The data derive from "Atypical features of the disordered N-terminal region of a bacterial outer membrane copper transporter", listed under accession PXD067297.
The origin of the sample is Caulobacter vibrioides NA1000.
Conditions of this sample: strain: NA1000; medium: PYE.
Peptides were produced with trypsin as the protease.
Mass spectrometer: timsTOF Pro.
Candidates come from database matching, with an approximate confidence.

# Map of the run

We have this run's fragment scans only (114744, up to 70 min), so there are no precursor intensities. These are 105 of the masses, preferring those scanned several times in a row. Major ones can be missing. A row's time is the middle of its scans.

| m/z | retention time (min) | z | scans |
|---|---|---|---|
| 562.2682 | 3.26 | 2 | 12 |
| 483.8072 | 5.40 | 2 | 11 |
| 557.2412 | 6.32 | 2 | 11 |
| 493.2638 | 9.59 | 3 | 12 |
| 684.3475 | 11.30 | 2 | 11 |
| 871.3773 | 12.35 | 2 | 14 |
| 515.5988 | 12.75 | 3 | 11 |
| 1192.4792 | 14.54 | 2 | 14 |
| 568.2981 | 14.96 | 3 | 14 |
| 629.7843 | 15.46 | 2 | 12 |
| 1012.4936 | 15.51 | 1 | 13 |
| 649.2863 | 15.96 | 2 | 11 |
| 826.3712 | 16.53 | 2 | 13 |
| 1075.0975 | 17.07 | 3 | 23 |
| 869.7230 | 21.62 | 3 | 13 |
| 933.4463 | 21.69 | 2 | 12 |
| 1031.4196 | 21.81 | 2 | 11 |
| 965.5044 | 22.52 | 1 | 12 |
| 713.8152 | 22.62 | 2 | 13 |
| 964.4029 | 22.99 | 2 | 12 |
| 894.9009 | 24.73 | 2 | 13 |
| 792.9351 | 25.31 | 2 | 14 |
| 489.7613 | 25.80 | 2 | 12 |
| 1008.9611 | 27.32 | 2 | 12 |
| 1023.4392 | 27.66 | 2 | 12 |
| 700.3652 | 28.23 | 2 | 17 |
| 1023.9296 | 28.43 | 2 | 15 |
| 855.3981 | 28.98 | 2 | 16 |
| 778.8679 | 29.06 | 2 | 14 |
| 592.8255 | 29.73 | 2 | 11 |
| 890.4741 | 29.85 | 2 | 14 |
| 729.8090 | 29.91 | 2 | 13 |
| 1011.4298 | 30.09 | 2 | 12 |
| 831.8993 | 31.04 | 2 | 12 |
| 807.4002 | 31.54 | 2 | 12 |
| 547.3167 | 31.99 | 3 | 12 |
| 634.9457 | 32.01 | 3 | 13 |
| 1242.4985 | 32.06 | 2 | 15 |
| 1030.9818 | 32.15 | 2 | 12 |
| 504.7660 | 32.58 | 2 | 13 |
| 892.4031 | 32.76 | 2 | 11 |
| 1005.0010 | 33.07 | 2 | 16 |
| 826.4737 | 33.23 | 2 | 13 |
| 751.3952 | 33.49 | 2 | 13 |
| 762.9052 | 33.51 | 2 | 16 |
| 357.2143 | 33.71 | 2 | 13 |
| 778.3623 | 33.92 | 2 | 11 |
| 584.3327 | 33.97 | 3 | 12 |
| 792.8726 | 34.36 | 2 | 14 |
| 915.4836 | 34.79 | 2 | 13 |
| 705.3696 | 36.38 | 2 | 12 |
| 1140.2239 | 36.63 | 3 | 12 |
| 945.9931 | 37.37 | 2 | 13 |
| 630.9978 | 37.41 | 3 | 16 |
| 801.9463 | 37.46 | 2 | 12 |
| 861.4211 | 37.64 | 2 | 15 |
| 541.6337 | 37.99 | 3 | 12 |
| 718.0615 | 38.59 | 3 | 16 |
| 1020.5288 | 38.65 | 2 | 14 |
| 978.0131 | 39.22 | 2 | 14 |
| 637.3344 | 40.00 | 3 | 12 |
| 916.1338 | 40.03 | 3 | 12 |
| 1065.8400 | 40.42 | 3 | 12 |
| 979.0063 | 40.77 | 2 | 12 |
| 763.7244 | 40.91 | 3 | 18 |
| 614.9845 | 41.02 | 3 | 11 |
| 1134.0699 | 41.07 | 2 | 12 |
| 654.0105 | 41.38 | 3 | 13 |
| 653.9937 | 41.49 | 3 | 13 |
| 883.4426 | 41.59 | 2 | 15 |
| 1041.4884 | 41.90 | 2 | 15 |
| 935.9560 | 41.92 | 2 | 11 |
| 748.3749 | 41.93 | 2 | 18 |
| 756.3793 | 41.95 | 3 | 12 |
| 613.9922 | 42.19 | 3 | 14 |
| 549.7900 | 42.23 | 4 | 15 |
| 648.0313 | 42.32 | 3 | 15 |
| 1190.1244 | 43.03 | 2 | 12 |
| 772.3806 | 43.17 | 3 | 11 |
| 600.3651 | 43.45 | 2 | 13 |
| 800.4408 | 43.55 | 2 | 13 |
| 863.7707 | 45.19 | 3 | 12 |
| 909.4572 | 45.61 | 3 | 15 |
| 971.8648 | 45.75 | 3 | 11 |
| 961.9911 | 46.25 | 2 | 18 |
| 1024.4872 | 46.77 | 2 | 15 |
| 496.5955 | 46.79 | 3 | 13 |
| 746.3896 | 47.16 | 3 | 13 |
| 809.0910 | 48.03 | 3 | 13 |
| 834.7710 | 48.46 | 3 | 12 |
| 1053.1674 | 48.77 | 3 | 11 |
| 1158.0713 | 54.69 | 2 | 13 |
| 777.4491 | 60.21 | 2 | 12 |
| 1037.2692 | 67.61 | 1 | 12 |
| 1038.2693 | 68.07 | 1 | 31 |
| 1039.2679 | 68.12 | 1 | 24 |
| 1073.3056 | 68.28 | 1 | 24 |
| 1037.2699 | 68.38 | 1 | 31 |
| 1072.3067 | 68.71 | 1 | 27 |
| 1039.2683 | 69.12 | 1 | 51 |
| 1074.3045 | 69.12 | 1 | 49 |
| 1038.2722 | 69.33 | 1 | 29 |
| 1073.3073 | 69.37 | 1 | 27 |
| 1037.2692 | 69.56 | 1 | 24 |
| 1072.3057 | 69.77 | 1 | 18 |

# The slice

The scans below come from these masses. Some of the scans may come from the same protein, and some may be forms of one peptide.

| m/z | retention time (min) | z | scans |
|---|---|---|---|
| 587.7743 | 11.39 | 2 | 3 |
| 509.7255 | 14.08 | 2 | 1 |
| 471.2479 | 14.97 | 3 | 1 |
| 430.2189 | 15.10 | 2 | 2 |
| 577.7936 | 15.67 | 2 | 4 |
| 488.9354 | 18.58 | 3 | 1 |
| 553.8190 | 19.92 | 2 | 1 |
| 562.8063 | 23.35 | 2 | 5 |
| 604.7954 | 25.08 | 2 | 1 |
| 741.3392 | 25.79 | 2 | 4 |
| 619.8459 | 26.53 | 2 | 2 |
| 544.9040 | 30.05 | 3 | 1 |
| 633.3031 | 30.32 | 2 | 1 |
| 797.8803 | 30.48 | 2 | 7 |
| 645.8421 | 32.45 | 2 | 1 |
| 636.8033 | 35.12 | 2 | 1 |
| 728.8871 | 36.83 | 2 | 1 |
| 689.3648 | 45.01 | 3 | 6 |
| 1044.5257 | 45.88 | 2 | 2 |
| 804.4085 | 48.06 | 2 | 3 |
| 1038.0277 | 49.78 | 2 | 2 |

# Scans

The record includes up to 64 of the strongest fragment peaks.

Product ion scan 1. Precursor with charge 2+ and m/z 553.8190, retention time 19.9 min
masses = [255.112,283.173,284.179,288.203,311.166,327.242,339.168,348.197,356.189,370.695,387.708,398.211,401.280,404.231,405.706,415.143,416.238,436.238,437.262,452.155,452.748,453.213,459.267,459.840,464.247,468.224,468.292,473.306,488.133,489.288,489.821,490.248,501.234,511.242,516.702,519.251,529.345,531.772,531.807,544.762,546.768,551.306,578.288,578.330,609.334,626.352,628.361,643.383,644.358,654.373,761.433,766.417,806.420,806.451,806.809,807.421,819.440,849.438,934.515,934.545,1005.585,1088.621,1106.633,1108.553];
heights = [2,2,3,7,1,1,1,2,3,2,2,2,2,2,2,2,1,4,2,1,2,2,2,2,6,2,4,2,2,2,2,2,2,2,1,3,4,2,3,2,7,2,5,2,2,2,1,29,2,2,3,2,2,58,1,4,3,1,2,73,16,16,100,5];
Peak annotations:
  283.17 b3-H2O
  288.20 y2
  401.28 y3
  459.27 y7-NH3++
  464.25 b4
  529.35 y4
  578.29 b5
  626.35 y5-NH3
  643.38 y5
  806.45 y6
  819.44 b7
  934.55 y7
  1005.59 y8
  1106.63 p
Best hit: TAKYNQLLR (confidence 99%)
Protein: Enolase (eno, B8GW68)

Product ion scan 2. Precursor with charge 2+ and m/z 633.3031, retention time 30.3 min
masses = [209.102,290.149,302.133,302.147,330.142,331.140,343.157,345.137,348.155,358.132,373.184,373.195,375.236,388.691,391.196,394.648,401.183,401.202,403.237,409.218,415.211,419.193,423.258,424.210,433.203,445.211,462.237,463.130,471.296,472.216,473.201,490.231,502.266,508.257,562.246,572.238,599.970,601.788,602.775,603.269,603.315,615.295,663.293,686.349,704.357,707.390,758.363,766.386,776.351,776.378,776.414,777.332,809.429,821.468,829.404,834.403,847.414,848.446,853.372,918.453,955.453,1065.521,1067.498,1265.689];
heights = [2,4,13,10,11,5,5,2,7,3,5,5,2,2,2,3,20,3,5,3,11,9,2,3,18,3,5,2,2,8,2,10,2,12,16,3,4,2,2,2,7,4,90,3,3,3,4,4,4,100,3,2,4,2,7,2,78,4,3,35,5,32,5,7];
Peak annotations:
  290.15 int AFA
  330.14 b3-H2O
  348.16 b3
  388.69 y6++
  391.20 a4
  401.18 b4-H2O
  403.24 int FAAL
  415.21 y7-H2O++
  419.19 b4
  424.21 y7++
  433.20 y3
  462.24 a5
  472.22 b5-H2O
  490.23 b5
  562.25 y4
  603.32 b6
  663.29 y5
  686.35 b7-H2O
  704.36 b7
  758.36 y6-H2O
  776.38 y6
  829.40 y7-H2O
  847.41 y7
  918.45 y8
  1065.52 y9
Best hit: EAFAALTEEER (confidence 99%)
Protein: MarR-family transcriptional regulator (CCNA_02474, A0A0H3C962)

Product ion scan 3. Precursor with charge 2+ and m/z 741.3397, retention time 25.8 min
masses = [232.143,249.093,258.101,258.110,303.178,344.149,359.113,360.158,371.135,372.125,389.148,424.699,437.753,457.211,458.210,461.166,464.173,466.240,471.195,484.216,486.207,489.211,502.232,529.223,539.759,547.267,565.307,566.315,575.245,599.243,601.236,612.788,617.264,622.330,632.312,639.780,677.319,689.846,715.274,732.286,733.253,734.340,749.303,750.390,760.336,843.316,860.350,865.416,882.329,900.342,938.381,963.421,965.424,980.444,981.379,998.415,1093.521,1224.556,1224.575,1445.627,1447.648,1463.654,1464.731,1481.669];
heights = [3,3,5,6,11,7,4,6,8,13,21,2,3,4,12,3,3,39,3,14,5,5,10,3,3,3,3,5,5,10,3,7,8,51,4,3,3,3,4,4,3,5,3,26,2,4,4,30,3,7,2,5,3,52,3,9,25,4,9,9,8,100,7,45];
Peak annotations:
  232.14 y2
  258.11 b2
  303.18 y3
  360.16 int MLD
  371.14 b3-H2O
  372.13 b3-NH3
  389.15 b3
  424.70 y8-NH3++
  466.24 y4
  484.22 b4-H2O
  502.23 b4
  547.27 y10++
  565.31 y5
  599.24 b5-H2O
  612.79 y11++
  617.26 b5
  622.33 y6
  677.32 y12++
  732.29 b6
  750.39 y7
  843.32 b7-NH3
  860.35 b7
  865.42 y8
  900.34 b8-NH3
  963.42 y9-NH3
  980.44 y9
  998.42 b9-H2O
  1093.52 y10
  1224.58 y11
  1481.67 p
Best hit: QEMLDDQGVYAGR (confidence 99%)
Protein: Enolase (eno, B8GW68)

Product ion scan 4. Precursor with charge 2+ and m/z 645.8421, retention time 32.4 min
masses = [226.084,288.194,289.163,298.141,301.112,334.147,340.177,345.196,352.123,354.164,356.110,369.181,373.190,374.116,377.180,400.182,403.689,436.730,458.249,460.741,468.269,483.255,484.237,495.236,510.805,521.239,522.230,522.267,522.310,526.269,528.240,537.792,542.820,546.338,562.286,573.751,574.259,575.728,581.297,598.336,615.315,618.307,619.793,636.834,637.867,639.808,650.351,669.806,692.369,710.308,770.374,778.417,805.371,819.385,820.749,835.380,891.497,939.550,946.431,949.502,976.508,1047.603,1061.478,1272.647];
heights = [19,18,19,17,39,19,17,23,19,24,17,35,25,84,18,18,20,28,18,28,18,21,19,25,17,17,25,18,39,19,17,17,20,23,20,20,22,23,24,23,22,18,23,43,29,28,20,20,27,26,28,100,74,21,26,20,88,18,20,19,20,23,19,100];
Peak annotations: no ion series assigned
Best hit: unidentified

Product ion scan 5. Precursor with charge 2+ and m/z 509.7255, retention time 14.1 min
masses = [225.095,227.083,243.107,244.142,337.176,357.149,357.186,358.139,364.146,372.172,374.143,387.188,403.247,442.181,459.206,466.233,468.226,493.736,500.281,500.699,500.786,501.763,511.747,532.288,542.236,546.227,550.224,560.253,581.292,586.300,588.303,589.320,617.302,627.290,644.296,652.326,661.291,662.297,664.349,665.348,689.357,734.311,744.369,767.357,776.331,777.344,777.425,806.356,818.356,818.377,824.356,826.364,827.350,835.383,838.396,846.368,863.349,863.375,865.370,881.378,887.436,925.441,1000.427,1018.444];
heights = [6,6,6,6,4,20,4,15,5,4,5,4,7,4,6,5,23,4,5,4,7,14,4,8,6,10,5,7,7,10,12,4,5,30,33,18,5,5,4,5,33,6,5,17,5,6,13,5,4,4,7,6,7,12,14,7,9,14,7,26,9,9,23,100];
Peak annotations:
  225.10 y2-H2O
  243.11 y2
  374.14 y3
  459.21 b4
  542.24 y5-H2O
  546.23 b5
  560.25 y5
  627.29 b6-H2O
  661.29 y6
  776.33 b7
  806.36 y7-H2O
  824.36 y7
  863.38 b8
  881.38 y8
Best hit: HGYTSVMSH (confidence 99%)
Protein: Enolase (eno, B8GW68)

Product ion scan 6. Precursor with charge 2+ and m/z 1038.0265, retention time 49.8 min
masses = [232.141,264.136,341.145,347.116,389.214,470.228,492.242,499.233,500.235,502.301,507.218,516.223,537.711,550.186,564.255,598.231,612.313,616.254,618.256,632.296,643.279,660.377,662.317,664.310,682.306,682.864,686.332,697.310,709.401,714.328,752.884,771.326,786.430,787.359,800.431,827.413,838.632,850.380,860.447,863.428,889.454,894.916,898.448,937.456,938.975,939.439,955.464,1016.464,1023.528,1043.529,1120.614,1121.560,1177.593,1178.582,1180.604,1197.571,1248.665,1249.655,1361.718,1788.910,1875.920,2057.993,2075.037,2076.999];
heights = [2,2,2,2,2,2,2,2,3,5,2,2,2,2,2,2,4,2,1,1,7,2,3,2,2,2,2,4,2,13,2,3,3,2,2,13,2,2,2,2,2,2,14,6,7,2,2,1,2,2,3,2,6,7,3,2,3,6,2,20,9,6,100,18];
Peak annotations:
  389.21 y3
  502.30 y4
  598.23 b6-NH3
  612.31 int PC(cam)AVLA
  686.33 a7
  697.31 b7-NH3
  714.33 b7
  827.41 b8
  898.45 b9
  937.46 b10-H2O
  955.46 b10
  1023.53 y8
  1177.59 y10
  1197.57 b12-H2O
  1248.67 y11
  1361.72 y12
  1788.91 y16
  1875.92 y17
  2075.04 p
Best hit: AQSPC(cam)AVLAGPYNMILVDR (confidence 99%)
Protein: SURF1-like protein (surF1, A0A0H3CD96)

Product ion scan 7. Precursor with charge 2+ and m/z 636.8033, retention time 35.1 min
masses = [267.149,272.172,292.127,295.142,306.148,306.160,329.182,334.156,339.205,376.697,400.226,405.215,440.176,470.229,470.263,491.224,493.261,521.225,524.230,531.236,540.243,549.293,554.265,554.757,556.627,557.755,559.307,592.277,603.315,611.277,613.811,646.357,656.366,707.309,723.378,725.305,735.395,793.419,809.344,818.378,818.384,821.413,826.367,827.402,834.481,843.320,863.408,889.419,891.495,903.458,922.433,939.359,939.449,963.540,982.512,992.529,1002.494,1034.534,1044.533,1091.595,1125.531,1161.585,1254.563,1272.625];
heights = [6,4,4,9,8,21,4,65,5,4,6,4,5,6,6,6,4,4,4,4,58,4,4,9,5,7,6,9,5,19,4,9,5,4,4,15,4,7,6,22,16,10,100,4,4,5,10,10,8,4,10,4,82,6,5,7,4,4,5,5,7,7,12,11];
Peak annotations:
  306.16 a2
  329.18 int ITN
  334.16 b2
  470.23 y9++
  540.24 y5
  554.27 y10-H2O++
  554.76 y10-NH3++
  611.28 y6
  707.31 y7-H2O
  809.34 y8-NH3
  826.37 y8
  922.43 y9-NH3
  939.45 y9
  1125.53 y10
Best hit: FWITNAPHADT (confidence 99%)
Protein: Isovaleryl-CoA dehydrogenase, mitochondrial (CCNA_02254, A0A0H3C9D3)

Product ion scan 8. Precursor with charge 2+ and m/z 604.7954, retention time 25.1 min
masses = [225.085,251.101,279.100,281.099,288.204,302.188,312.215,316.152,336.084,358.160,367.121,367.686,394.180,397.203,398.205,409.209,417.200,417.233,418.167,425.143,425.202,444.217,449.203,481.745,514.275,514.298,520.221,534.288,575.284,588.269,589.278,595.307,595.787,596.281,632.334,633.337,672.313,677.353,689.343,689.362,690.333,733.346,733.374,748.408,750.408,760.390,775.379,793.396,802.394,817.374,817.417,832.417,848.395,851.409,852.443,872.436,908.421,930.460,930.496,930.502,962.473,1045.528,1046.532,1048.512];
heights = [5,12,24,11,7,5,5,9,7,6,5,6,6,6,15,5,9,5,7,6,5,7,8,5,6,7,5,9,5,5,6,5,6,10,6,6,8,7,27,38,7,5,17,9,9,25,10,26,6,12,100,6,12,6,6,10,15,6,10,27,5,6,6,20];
Peak annotations:
  251.10 a2
  279.10 b2
  288.20 y2
  409.21 y8++
  449.20 b4
  595.79 p-H2O++
  596.28 p-NH3++
  632.33 y5
  689.36 y6
  760.39 y7
  817.42 y8
  930.50 y9
  1045.53 y10
  1046.53 y10 M+1
Best hit: YDIGAGTNEIR (confidence 99%)
Protein: Isovaleryl-CoA dehydrogenase, mitochondrial (CCNA_02254, A0A0H3C9D3)

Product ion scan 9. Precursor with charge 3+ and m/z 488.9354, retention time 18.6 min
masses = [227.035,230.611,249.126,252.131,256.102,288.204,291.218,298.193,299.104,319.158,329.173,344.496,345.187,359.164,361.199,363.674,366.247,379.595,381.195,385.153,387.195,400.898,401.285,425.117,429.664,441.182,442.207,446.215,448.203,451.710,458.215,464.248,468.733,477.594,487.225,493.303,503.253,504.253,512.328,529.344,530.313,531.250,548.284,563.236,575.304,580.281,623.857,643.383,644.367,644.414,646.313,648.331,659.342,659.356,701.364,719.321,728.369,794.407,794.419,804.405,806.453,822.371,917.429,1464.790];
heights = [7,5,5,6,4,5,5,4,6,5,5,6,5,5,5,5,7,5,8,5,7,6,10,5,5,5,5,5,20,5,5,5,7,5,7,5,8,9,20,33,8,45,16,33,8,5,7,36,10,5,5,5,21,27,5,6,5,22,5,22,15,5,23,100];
Compared with scan 1, this peptide measures about 358.16 Da heavier. Recurring here: that scan's y2, y3, y4, y5 and y6.
Peak annotations:
  230.61 b4++
  288.20 y2
  359.16 b3
  401.29 y3
  442.21 b4-H2O
  464.25 int TAKY
  468.73 b8++
  503.25 a5
  512.33 y4-NH3
  529.34 y4
  531.25 b5
  643.38 y5
  659.34 b6
  804.41 b7-H2O
  806.45 y6
  1464.79 p
Best hit: SDRTAKYNQLLR (confidence 99%)
Protein: Enolase (eno, B8GW68)

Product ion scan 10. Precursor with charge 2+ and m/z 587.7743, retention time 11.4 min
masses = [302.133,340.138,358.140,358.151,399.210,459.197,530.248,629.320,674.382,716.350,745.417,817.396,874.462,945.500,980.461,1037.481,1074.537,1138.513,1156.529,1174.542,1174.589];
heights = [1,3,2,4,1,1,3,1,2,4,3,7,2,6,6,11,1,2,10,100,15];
Compared with scan 5, the neutral mass is about 156.10 Da heavier. Recurring here: scan 5's b4. Moved by the same mass: that scan's y2 to 399.21 (y3 here), y3 to 530.25 (y4 here), y5 to 716.35 (y6 here), y6 to 817.40 (y7 here), y7 to 980.46 (y8 here).
Peak annotations:
  340.14 b3-H2O
  358.15 b3
  399.21 y3
  459.20 b4
  530.25 y4
  629.32 y5
  716.35 y6
  817.40 y7
  980.46 y8
  1037.48 y9
  1174.54 p
Best hit: HGYTSVMSHR (confidence 99%)
Protein: Enolase (eno, B8GW68)
Probably mixed in: TEAEAEELRK [z=2] - b3 302.13, y5 674.38, y6 745.42, y7 874.46, y8 945.50, y9 1074.54

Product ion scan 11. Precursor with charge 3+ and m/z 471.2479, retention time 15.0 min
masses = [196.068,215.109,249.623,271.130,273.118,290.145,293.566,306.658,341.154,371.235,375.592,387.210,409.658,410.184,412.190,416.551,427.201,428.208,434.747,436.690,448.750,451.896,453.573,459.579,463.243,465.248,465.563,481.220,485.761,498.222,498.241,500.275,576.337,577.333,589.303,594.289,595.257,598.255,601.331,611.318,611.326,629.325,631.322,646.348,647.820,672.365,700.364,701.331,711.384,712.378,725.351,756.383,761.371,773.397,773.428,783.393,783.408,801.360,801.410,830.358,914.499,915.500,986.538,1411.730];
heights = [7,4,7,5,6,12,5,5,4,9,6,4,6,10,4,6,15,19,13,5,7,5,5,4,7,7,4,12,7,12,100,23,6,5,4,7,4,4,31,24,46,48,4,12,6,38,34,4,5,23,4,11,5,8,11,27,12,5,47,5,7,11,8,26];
Peak annotations:
  249.62 y4++
  273.12 y2-NH3
  290.15 y2
  306.66 b5-NH3++
  371.24 b3
  410.18 y3-NH3
  427.20 y3
  448.75 b8-H2O++
  465.25 p-H2O+++
  481.22 y4-NH3
  498.24 y4
  500.28 b4
  594.29 y5-NH3
  601.33 a5
  611.32 b5-H2O
  611.33 y5
  629.33 b5
  672.37 a6
  700.36 b6
  712.38 y6
  783.39 b7-H2O
  783.41 y7
  801.41 b7
  914.50 b8
  1411.73 p
Best hit: TRIEEATLAHDR (confidence 99%)
Protein: MarR-family transcriptional regulator (CCNA_02474, A0A0H3C962)

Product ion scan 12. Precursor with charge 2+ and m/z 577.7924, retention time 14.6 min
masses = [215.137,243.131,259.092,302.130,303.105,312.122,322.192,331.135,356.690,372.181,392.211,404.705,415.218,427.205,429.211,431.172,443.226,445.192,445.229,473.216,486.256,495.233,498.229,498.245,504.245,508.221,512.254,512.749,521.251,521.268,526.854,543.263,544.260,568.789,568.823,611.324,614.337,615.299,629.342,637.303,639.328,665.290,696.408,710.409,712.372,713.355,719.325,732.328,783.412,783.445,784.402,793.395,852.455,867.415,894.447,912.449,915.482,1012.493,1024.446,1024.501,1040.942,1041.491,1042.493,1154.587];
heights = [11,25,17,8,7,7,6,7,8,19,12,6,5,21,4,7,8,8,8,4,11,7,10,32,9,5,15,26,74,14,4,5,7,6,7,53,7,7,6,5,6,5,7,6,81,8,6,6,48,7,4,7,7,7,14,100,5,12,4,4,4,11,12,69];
Relative to scan 11, this peptide measures about 257.15 Da lighter. The peaks in common include scan 11's y3, y4, y5, y6 and y7. Moved by the same mass: that scan's b4 to 243.13 (b2 here), b5 to 372.18 (b3 here), b7 to 544.26 (b5 here).
Peak annotations:
  215.14 a2
  243.13 b2
  259.09 int EE
  356.69 y6++
  372.18 b3
  392.21 y7++
  415.22 int EATL
  427.21 y3
  498.25 y4
  512.25 y9-H2O++
  521.25 y9++
  544.26 b5
  568.79 p-H2O++
  611.32 y5
  639.33 b6-H2O
  712.37 y6
  783.41 y7
  894.45 y8-H2O
  912.45 y8
  1041.49 y9
  1042.49 y9 M+1
Best hit: IEEATLAHDR (confidence 99%)
Protein: MarR-family transcriptional regulator (CCNA_02474, A0A0H3C962)

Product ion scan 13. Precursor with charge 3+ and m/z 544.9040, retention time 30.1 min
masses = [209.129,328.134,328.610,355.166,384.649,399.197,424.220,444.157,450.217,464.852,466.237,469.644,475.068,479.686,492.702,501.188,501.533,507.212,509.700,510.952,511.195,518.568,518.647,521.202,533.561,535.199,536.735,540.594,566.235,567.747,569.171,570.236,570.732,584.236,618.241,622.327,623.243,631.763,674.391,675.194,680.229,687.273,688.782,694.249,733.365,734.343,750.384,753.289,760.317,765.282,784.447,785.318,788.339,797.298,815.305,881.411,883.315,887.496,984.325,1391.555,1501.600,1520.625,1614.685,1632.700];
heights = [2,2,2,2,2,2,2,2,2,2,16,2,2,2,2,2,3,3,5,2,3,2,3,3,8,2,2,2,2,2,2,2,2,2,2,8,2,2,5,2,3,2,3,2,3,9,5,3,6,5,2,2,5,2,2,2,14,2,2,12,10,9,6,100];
Compared with scan 3, this peptide measures about 151.03 Da heavier. Recurring here: that scan's y4, y6 and y7. Moved by the same mass: scan 3's b6 to 883.32 (b7 here).
Peak annotations:
  466.24 y4
  501.19 y9-NH3++
  507.21 y13+++
  509.70 y9++
  566.24 y10++
  622.33 y6
  623.24 y11-NH3++
  631.76 y11++
  687.27 y12-H2O++
  733.37 y7-NH3
  750.38 y7
  760.32 y13++
  883.32 b7
  1391.56 y12
  1501.60 y13-H2O
  1632.70 p
Best hit: IQEMLDDQGVYAGR, carrying a calcium ion in place of two protons (+37.947 Da) at an undetermined site (confidence 90%)
Protein: Enolase (eno, B8GW68)

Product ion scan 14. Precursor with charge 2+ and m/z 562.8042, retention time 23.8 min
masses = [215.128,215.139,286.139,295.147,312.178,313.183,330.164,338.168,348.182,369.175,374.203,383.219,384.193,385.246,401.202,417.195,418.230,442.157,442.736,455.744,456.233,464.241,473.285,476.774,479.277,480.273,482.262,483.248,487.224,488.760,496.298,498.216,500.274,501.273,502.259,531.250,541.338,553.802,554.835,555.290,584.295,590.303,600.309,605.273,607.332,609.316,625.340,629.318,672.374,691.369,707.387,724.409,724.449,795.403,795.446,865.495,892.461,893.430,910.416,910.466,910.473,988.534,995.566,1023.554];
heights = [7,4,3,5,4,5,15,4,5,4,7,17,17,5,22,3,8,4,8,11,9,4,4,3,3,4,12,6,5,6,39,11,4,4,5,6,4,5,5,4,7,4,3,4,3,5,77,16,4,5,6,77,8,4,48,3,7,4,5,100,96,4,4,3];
Peak annotations:
  215.14 b2
  286.14 int DAV
  295.15 y2-NH3
  312.18 y2
  330.16 b3
  383.22 y3
  401.20 b4
  455.74 y8++
  479.28 y4-NH3
  482.26 b5-H2O
  496.30 y4
  500.27 b5
  553.80 p-H2O++
  607.33 y5-H2O
  625.34 y5
  629.32 b6
  707.39 y6-NH3
  724.41 y6
  795.45 y7
  892.46 y8-H2O
  910.47 y8
  1023.55 y9
Best hit: TIDAVELAHR (confidence 99%)
Protein: Enolase (eno, B8GW68)

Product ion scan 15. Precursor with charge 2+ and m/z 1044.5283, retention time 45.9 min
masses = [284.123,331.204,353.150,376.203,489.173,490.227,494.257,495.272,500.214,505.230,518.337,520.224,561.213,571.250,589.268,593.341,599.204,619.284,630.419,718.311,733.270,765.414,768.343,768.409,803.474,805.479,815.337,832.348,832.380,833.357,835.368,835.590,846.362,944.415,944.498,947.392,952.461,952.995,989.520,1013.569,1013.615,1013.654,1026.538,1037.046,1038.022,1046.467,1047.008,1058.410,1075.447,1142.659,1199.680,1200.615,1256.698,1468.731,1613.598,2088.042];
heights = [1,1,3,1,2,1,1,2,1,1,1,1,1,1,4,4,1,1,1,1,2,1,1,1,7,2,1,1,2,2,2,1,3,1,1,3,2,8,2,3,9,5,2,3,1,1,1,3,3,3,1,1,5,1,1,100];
Peak annotations:
  331.20 y3
  593.34 y5
  803.47 y7
  832.35 b8
  1013.62 y9
  1075.45 b11
  1142.66 y10
  1199.68 y11
  1256.70 y12
  2088.04 p
Best hit: VSVDC(cam)GDVGGEPLPLVYGVR (confidence 90%)
Protein: SURF1-like protein (surF1, A0A0H3CD96)

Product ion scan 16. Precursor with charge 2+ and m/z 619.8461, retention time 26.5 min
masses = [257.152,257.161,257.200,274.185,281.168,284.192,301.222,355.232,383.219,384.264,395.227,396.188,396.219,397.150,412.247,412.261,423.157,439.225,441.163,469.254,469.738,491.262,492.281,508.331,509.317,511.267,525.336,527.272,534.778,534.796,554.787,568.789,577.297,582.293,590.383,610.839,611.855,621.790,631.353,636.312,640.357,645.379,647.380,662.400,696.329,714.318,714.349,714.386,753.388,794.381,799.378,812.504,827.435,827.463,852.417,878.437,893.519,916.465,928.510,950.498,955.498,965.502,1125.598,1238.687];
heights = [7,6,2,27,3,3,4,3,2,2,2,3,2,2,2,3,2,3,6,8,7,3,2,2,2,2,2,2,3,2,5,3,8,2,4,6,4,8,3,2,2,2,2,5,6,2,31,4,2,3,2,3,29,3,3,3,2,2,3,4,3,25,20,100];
Peak annotations:
  257.16 y2-NH3
  274.19 y2
  284.19 b3
  355.23 int LQL
  395.23 b4-NH3
  412.26 b4
  469.25 y8-H2O++
  469.74 y8-NH3++
  525.34 b5
  534.80 y9++
  554.79 y10-NH3++
  577.30 y5
  610.84 p-H2O++
  645.38 b6-NH3
  662.40 b6
  696.33 y6-H2O
  714.35 y6
  827.44 y7
  955.50 y8
  965.50 b9
  1125.60 y10
  1238.69 p
Best hit: LGLQLHSTDVR (confidence 99%)
Protein: MarR-family transcriptional regulator (CCNA_02474, A0A0H3C962)

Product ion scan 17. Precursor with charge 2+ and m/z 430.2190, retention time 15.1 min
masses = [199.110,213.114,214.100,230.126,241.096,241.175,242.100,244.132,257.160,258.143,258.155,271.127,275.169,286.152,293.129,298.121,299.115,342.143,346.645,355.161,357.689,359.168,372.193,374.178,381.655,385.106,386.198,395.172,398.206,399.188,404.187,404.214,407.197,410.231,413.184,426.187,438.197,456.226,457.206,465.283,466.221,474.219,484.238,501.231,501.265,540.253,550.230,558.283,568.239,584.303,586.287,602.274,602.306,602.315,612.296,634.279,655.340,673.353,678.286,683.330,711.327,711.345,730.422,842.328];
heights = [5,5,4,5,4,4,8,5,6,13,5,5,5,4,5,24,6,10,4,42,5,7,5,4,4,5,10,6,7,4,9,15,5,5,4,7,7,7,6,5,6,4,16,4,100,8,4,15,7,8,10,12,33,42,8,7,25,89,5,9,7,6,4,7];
Peak annotations:
  230.13 a2
  257.16 y2-H2O
  258.14 y2-NH3
  275.17 y2
  355.16 int PEQ
  359.17 b3
  386.20 y3-H2O
  399.19 int ATPE
  404.21 y3
  456.23 b4
  484.24 y4-NH3
  501.27 y4
  584.30 y5-H2O
  602.32 y5
  655.34 y6-H2O
  673.35 y6
Best hit: WATPEQK (confidence 99%)
Protein: Isovaleryl-CoA dehydrogenase, mitochondrial (CCNA_02254, A0A0H3C9D3)

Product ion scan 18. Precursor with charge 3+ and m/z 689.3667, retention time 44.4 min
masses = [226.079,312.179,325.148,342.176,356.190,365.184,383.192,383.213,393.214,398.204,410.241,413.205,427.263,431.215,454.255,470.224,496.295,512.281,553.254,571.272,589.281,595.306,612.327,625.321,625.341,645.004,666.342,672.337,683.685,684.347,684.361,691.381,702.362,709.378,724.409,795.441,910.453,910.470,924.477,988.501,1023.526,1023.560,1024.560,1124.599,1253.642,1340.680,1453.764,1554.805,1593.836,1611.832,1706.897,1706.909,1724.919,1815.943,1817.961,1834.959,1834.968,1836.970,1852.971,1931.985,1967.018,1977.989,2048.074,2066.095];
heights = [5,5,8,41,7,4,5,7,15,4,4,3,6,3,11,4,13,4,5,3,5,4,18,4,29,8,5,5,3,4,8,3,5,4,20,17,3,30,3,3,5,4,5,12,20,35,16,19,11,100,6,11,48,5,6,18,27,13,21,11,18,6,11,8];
Relative to scan 14, this peptide measures about 941.48 Da heavier. Shared peaks include scan 14's y2, y3, y4, y5, y6, y7, y8 and y9.
Peak annotations:
  312.18 y2
  325.15 b3-NH3
  342.18 b3
  356.19 int NQI
  383.21 y3
  431.22 int TLSE
  496.30 y4
  512.28 b5
  625.34 y5
  683.69 p-NH3+++
  709.38 b7-NH3
  724.41 y6
  795.44 y7
  910.47 y8
  924.48 b9-H2O
  1023.56 y9
  1124.60 y10
  1253.64 y11
  1340.68 y12
  1453.76 y13
  1554.81 y14
  1593.84 y15-H2O
  1611.83 y15
  1706.91 y16-H2O
  1724.92 y16
  1834.97 y17-H2O
  1852.97 y17
  1967.02 y18
Best hit: VNQIGTLSETIDAVELAHR (confidence 99%)
Protein: Enolase (eno, B8GW68)

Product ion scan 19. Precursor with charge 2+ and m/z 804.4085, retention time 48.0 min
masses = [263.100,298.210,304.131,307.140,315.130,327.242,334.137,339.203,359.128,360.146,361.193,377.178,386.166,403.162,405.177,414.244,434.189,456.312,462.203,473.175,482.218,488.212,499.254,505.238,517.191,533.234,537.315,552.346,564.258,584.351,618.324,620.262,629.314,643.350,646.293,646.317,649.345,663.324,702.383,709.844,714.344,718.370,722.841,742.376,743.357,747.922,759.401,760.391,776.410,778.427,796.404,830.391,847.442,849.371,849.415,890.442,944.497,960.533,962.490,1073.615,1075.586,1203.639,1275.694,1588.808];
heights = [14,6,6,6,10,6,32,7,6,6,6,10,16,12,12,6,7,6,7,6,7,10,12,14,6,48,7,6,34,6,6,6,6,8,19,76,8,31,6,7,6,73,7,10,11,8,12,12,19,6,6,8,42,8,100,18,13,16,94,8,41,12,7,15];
Peak annotations:
  263.10 b2
  298.21 int AIL
  315.13 int ENA
  334.14 b3
  377.18 a4
  405.18 b4
  462.20 b5
  505.24 a6
  533.23 b6
  618.32 a7
  629.31 y6-H2O
  646.32 b7
  718.37 y7
  759.40 b8
  849.42 y8
  890.44 b9
  944.50 y9-H2O
  962.49 y9
  1075.59 y10
  1203.64 y12
Best hit: FDAAGAILMASENAVK (confidence 99%)
Protein: Isovaleryl-CoA dehydrogenase, mitochondrial (CCNA_02254, A0A0H3C9D3)
Probably mixed in: MTGQDLLALVQTC(cam)R [z=2] - y4 564.26, y5 663.32, y6 776.41, y7 847.44, y8 960.53, y9 1073.62

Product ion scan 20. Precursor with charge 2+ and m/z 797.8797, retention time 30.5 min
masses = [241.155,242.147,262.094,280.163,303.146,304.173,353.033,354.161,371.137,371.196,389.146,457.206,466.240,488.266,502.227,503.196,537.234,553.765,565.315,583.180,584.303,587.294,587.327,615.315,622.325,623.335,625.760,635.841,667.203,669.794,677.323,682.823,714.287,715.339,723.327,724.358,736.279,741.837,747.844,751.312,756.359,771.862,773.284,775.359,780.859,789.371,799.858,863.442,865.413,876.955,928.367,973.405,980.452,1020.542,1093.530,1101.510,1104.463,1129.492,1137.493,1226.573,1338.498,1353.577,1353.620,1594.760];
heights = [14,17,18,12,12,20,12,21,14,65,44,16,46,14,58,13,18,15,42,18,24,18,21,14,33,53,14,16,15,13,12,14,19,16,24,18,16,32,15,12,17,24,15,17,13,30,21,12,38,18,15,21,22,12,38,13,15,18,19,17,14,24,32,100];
Against scan 13, the neutral mass is about 37.95 Da lighter. The peaks in common include scan 13's y4 and y6. Shifted by that mass: that scan's y12 to 1353.62.
Peak annotations:
  242.15 b2
  354.16 b3-NH3
  371.14 int QEM-H2O
  371.20 b3
  389.15 int QEM
  466.24 y4
  502.23 b4
  565.32 y5
  615.32 b5
  622.33 y6
  789.37 p-NH3++
  865.41 y8
  980.45 y9
  1093.53 y10
  1353.62 y12
Best hit: IQEMLDDQGVYAGR (confidence 99%)
Protein: Enolase (eno, B8GW68)

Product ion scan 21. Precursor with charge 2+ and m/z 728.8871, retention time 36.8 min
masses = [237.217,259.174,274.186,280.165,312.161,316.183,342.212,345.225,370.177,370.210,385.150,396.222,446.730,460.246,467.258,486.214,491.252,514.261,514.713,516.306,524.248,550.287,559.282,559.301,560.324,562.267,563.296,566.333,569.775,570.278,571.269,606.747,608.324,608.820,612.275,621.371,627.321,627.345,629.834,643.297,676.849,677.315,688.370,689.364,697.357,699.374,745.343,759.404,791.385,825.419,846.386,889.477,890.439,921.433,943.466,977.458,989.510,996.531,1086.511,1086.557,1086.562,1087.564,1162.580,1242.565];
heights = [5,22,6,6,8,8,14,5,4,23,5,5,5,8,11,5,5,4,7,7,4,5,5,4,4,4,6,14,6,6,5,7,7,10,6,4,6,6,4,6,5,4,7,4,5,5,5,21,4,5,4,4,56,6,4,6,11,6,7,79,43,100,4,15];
Peak annotations: no ion series assigned
Best hit: none found
Several fragments fit a peptide of similar m/z: ALGQPVMAEVDAVR [z=2] - y2 274.19, y3 345.23, b4 370.21, b5 467.26, b6 566.33, y7 759.40, y8 890.44, y9 989.51, y10 1086.56

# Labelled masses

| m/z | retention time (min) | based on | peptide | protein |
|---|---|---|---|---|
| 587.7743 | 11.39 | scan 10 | HGYTSVMSHR | eno |
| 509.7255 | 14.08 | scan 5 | HGYTSVMSH | eno |
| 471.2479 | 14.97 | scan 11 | TRIEEATLAHDR | MarR-family transcriptional regulator (A0A0H3C962) |
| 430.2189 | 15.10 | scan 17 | WATPEQK | Isovaleryl-CoA dehydrogenase, mitochondrial (A0A0H3C9D3) |
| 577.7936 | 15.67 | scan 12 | IEEATLAHDR | MarR-family transcriptional regulator (A0A0H3C962) |
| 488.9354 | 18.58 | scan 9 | SDRTAKYNQLLR | eno |
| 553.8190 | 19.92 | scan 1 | TAKYNQLLR | eno |
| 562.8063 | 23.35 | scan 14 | TIDAVELAHR | eno |
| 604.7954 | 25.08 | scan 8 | YDIGAGTNEIR | Isovaleryl-CoA dehydrogenase, mitochondrial (A0A0H3C9D3) |
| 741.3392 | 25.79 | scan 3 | QEMLDDQGVYAGR | eno |
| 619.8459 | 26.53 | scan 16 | LGLQLHSTDVR | MarR-family transcriptional regulator (A0A0H3C962) |
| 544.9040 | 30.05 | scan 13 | IQEMLDDQGVYAGR with a calcium ion in place of two protons (+37.947 Da) (unlocalised) | eno |
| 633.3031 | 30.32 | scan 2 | EAFAALTEEER | MarR-family transcriptional regulator (A0A0H3C962) |
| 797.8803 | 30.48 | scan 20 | IQEMLDDQGVYAGR | eno |
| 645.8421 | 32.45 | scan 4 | unlabelled | - |
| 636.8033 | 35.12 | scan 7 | FWITNAPHADT | Isovaleryl-CoA dehydrogenase, mitochondrial (A0A0H3C9D3) |
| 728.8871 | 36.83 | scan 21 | unlabelled | - |
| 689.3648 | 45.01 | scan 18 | VNQIGTLSETIDAVELAHR | eno |
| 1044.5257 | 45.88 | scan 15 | VSVDC(cam)GDVGGEPLPLVYGVR | surF1 |
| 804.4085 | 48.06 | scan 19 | FDAAGAILMASENAVK | Isovaleryl-CoA dehydrogenase, mitochondrial (A0A0H3C9D3) |
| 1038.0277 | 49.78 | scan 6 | AQSPC(cam)AVLAGPYNMILVDR | surF1 |

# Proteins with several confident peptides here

- Scans 1, 3, 5, 9, 10, 13, 14, 18 and 20: 8 peptides of Enolase (eno, B8GW68). These scans cover residues 338-366 and 395-420 of its 426 residues.
- Scans 2, 11, 12 and 16: 4 peptides of MarR-family transcriptional regulator (CCNA_02474, A0A0H3C962). These scans cover residues 17-27 and 111-133 of its 158 residues.
- Scans 6 and 15: 2 peptides of SURF1-like protein (surF1, A0A0H3CD96). These scans cover residues 76-95 and 103-121 of its 228 residues.
- Scans 7, 8, 17 and 19: 4 peptides of Isovaleryl-CoA dehydrogenase, mitochondrial (CCNA_02254, A0A0H3C9D3). These scans cover residues 109-115, 163-173, 320-335 and 365-375 of its 386 residues.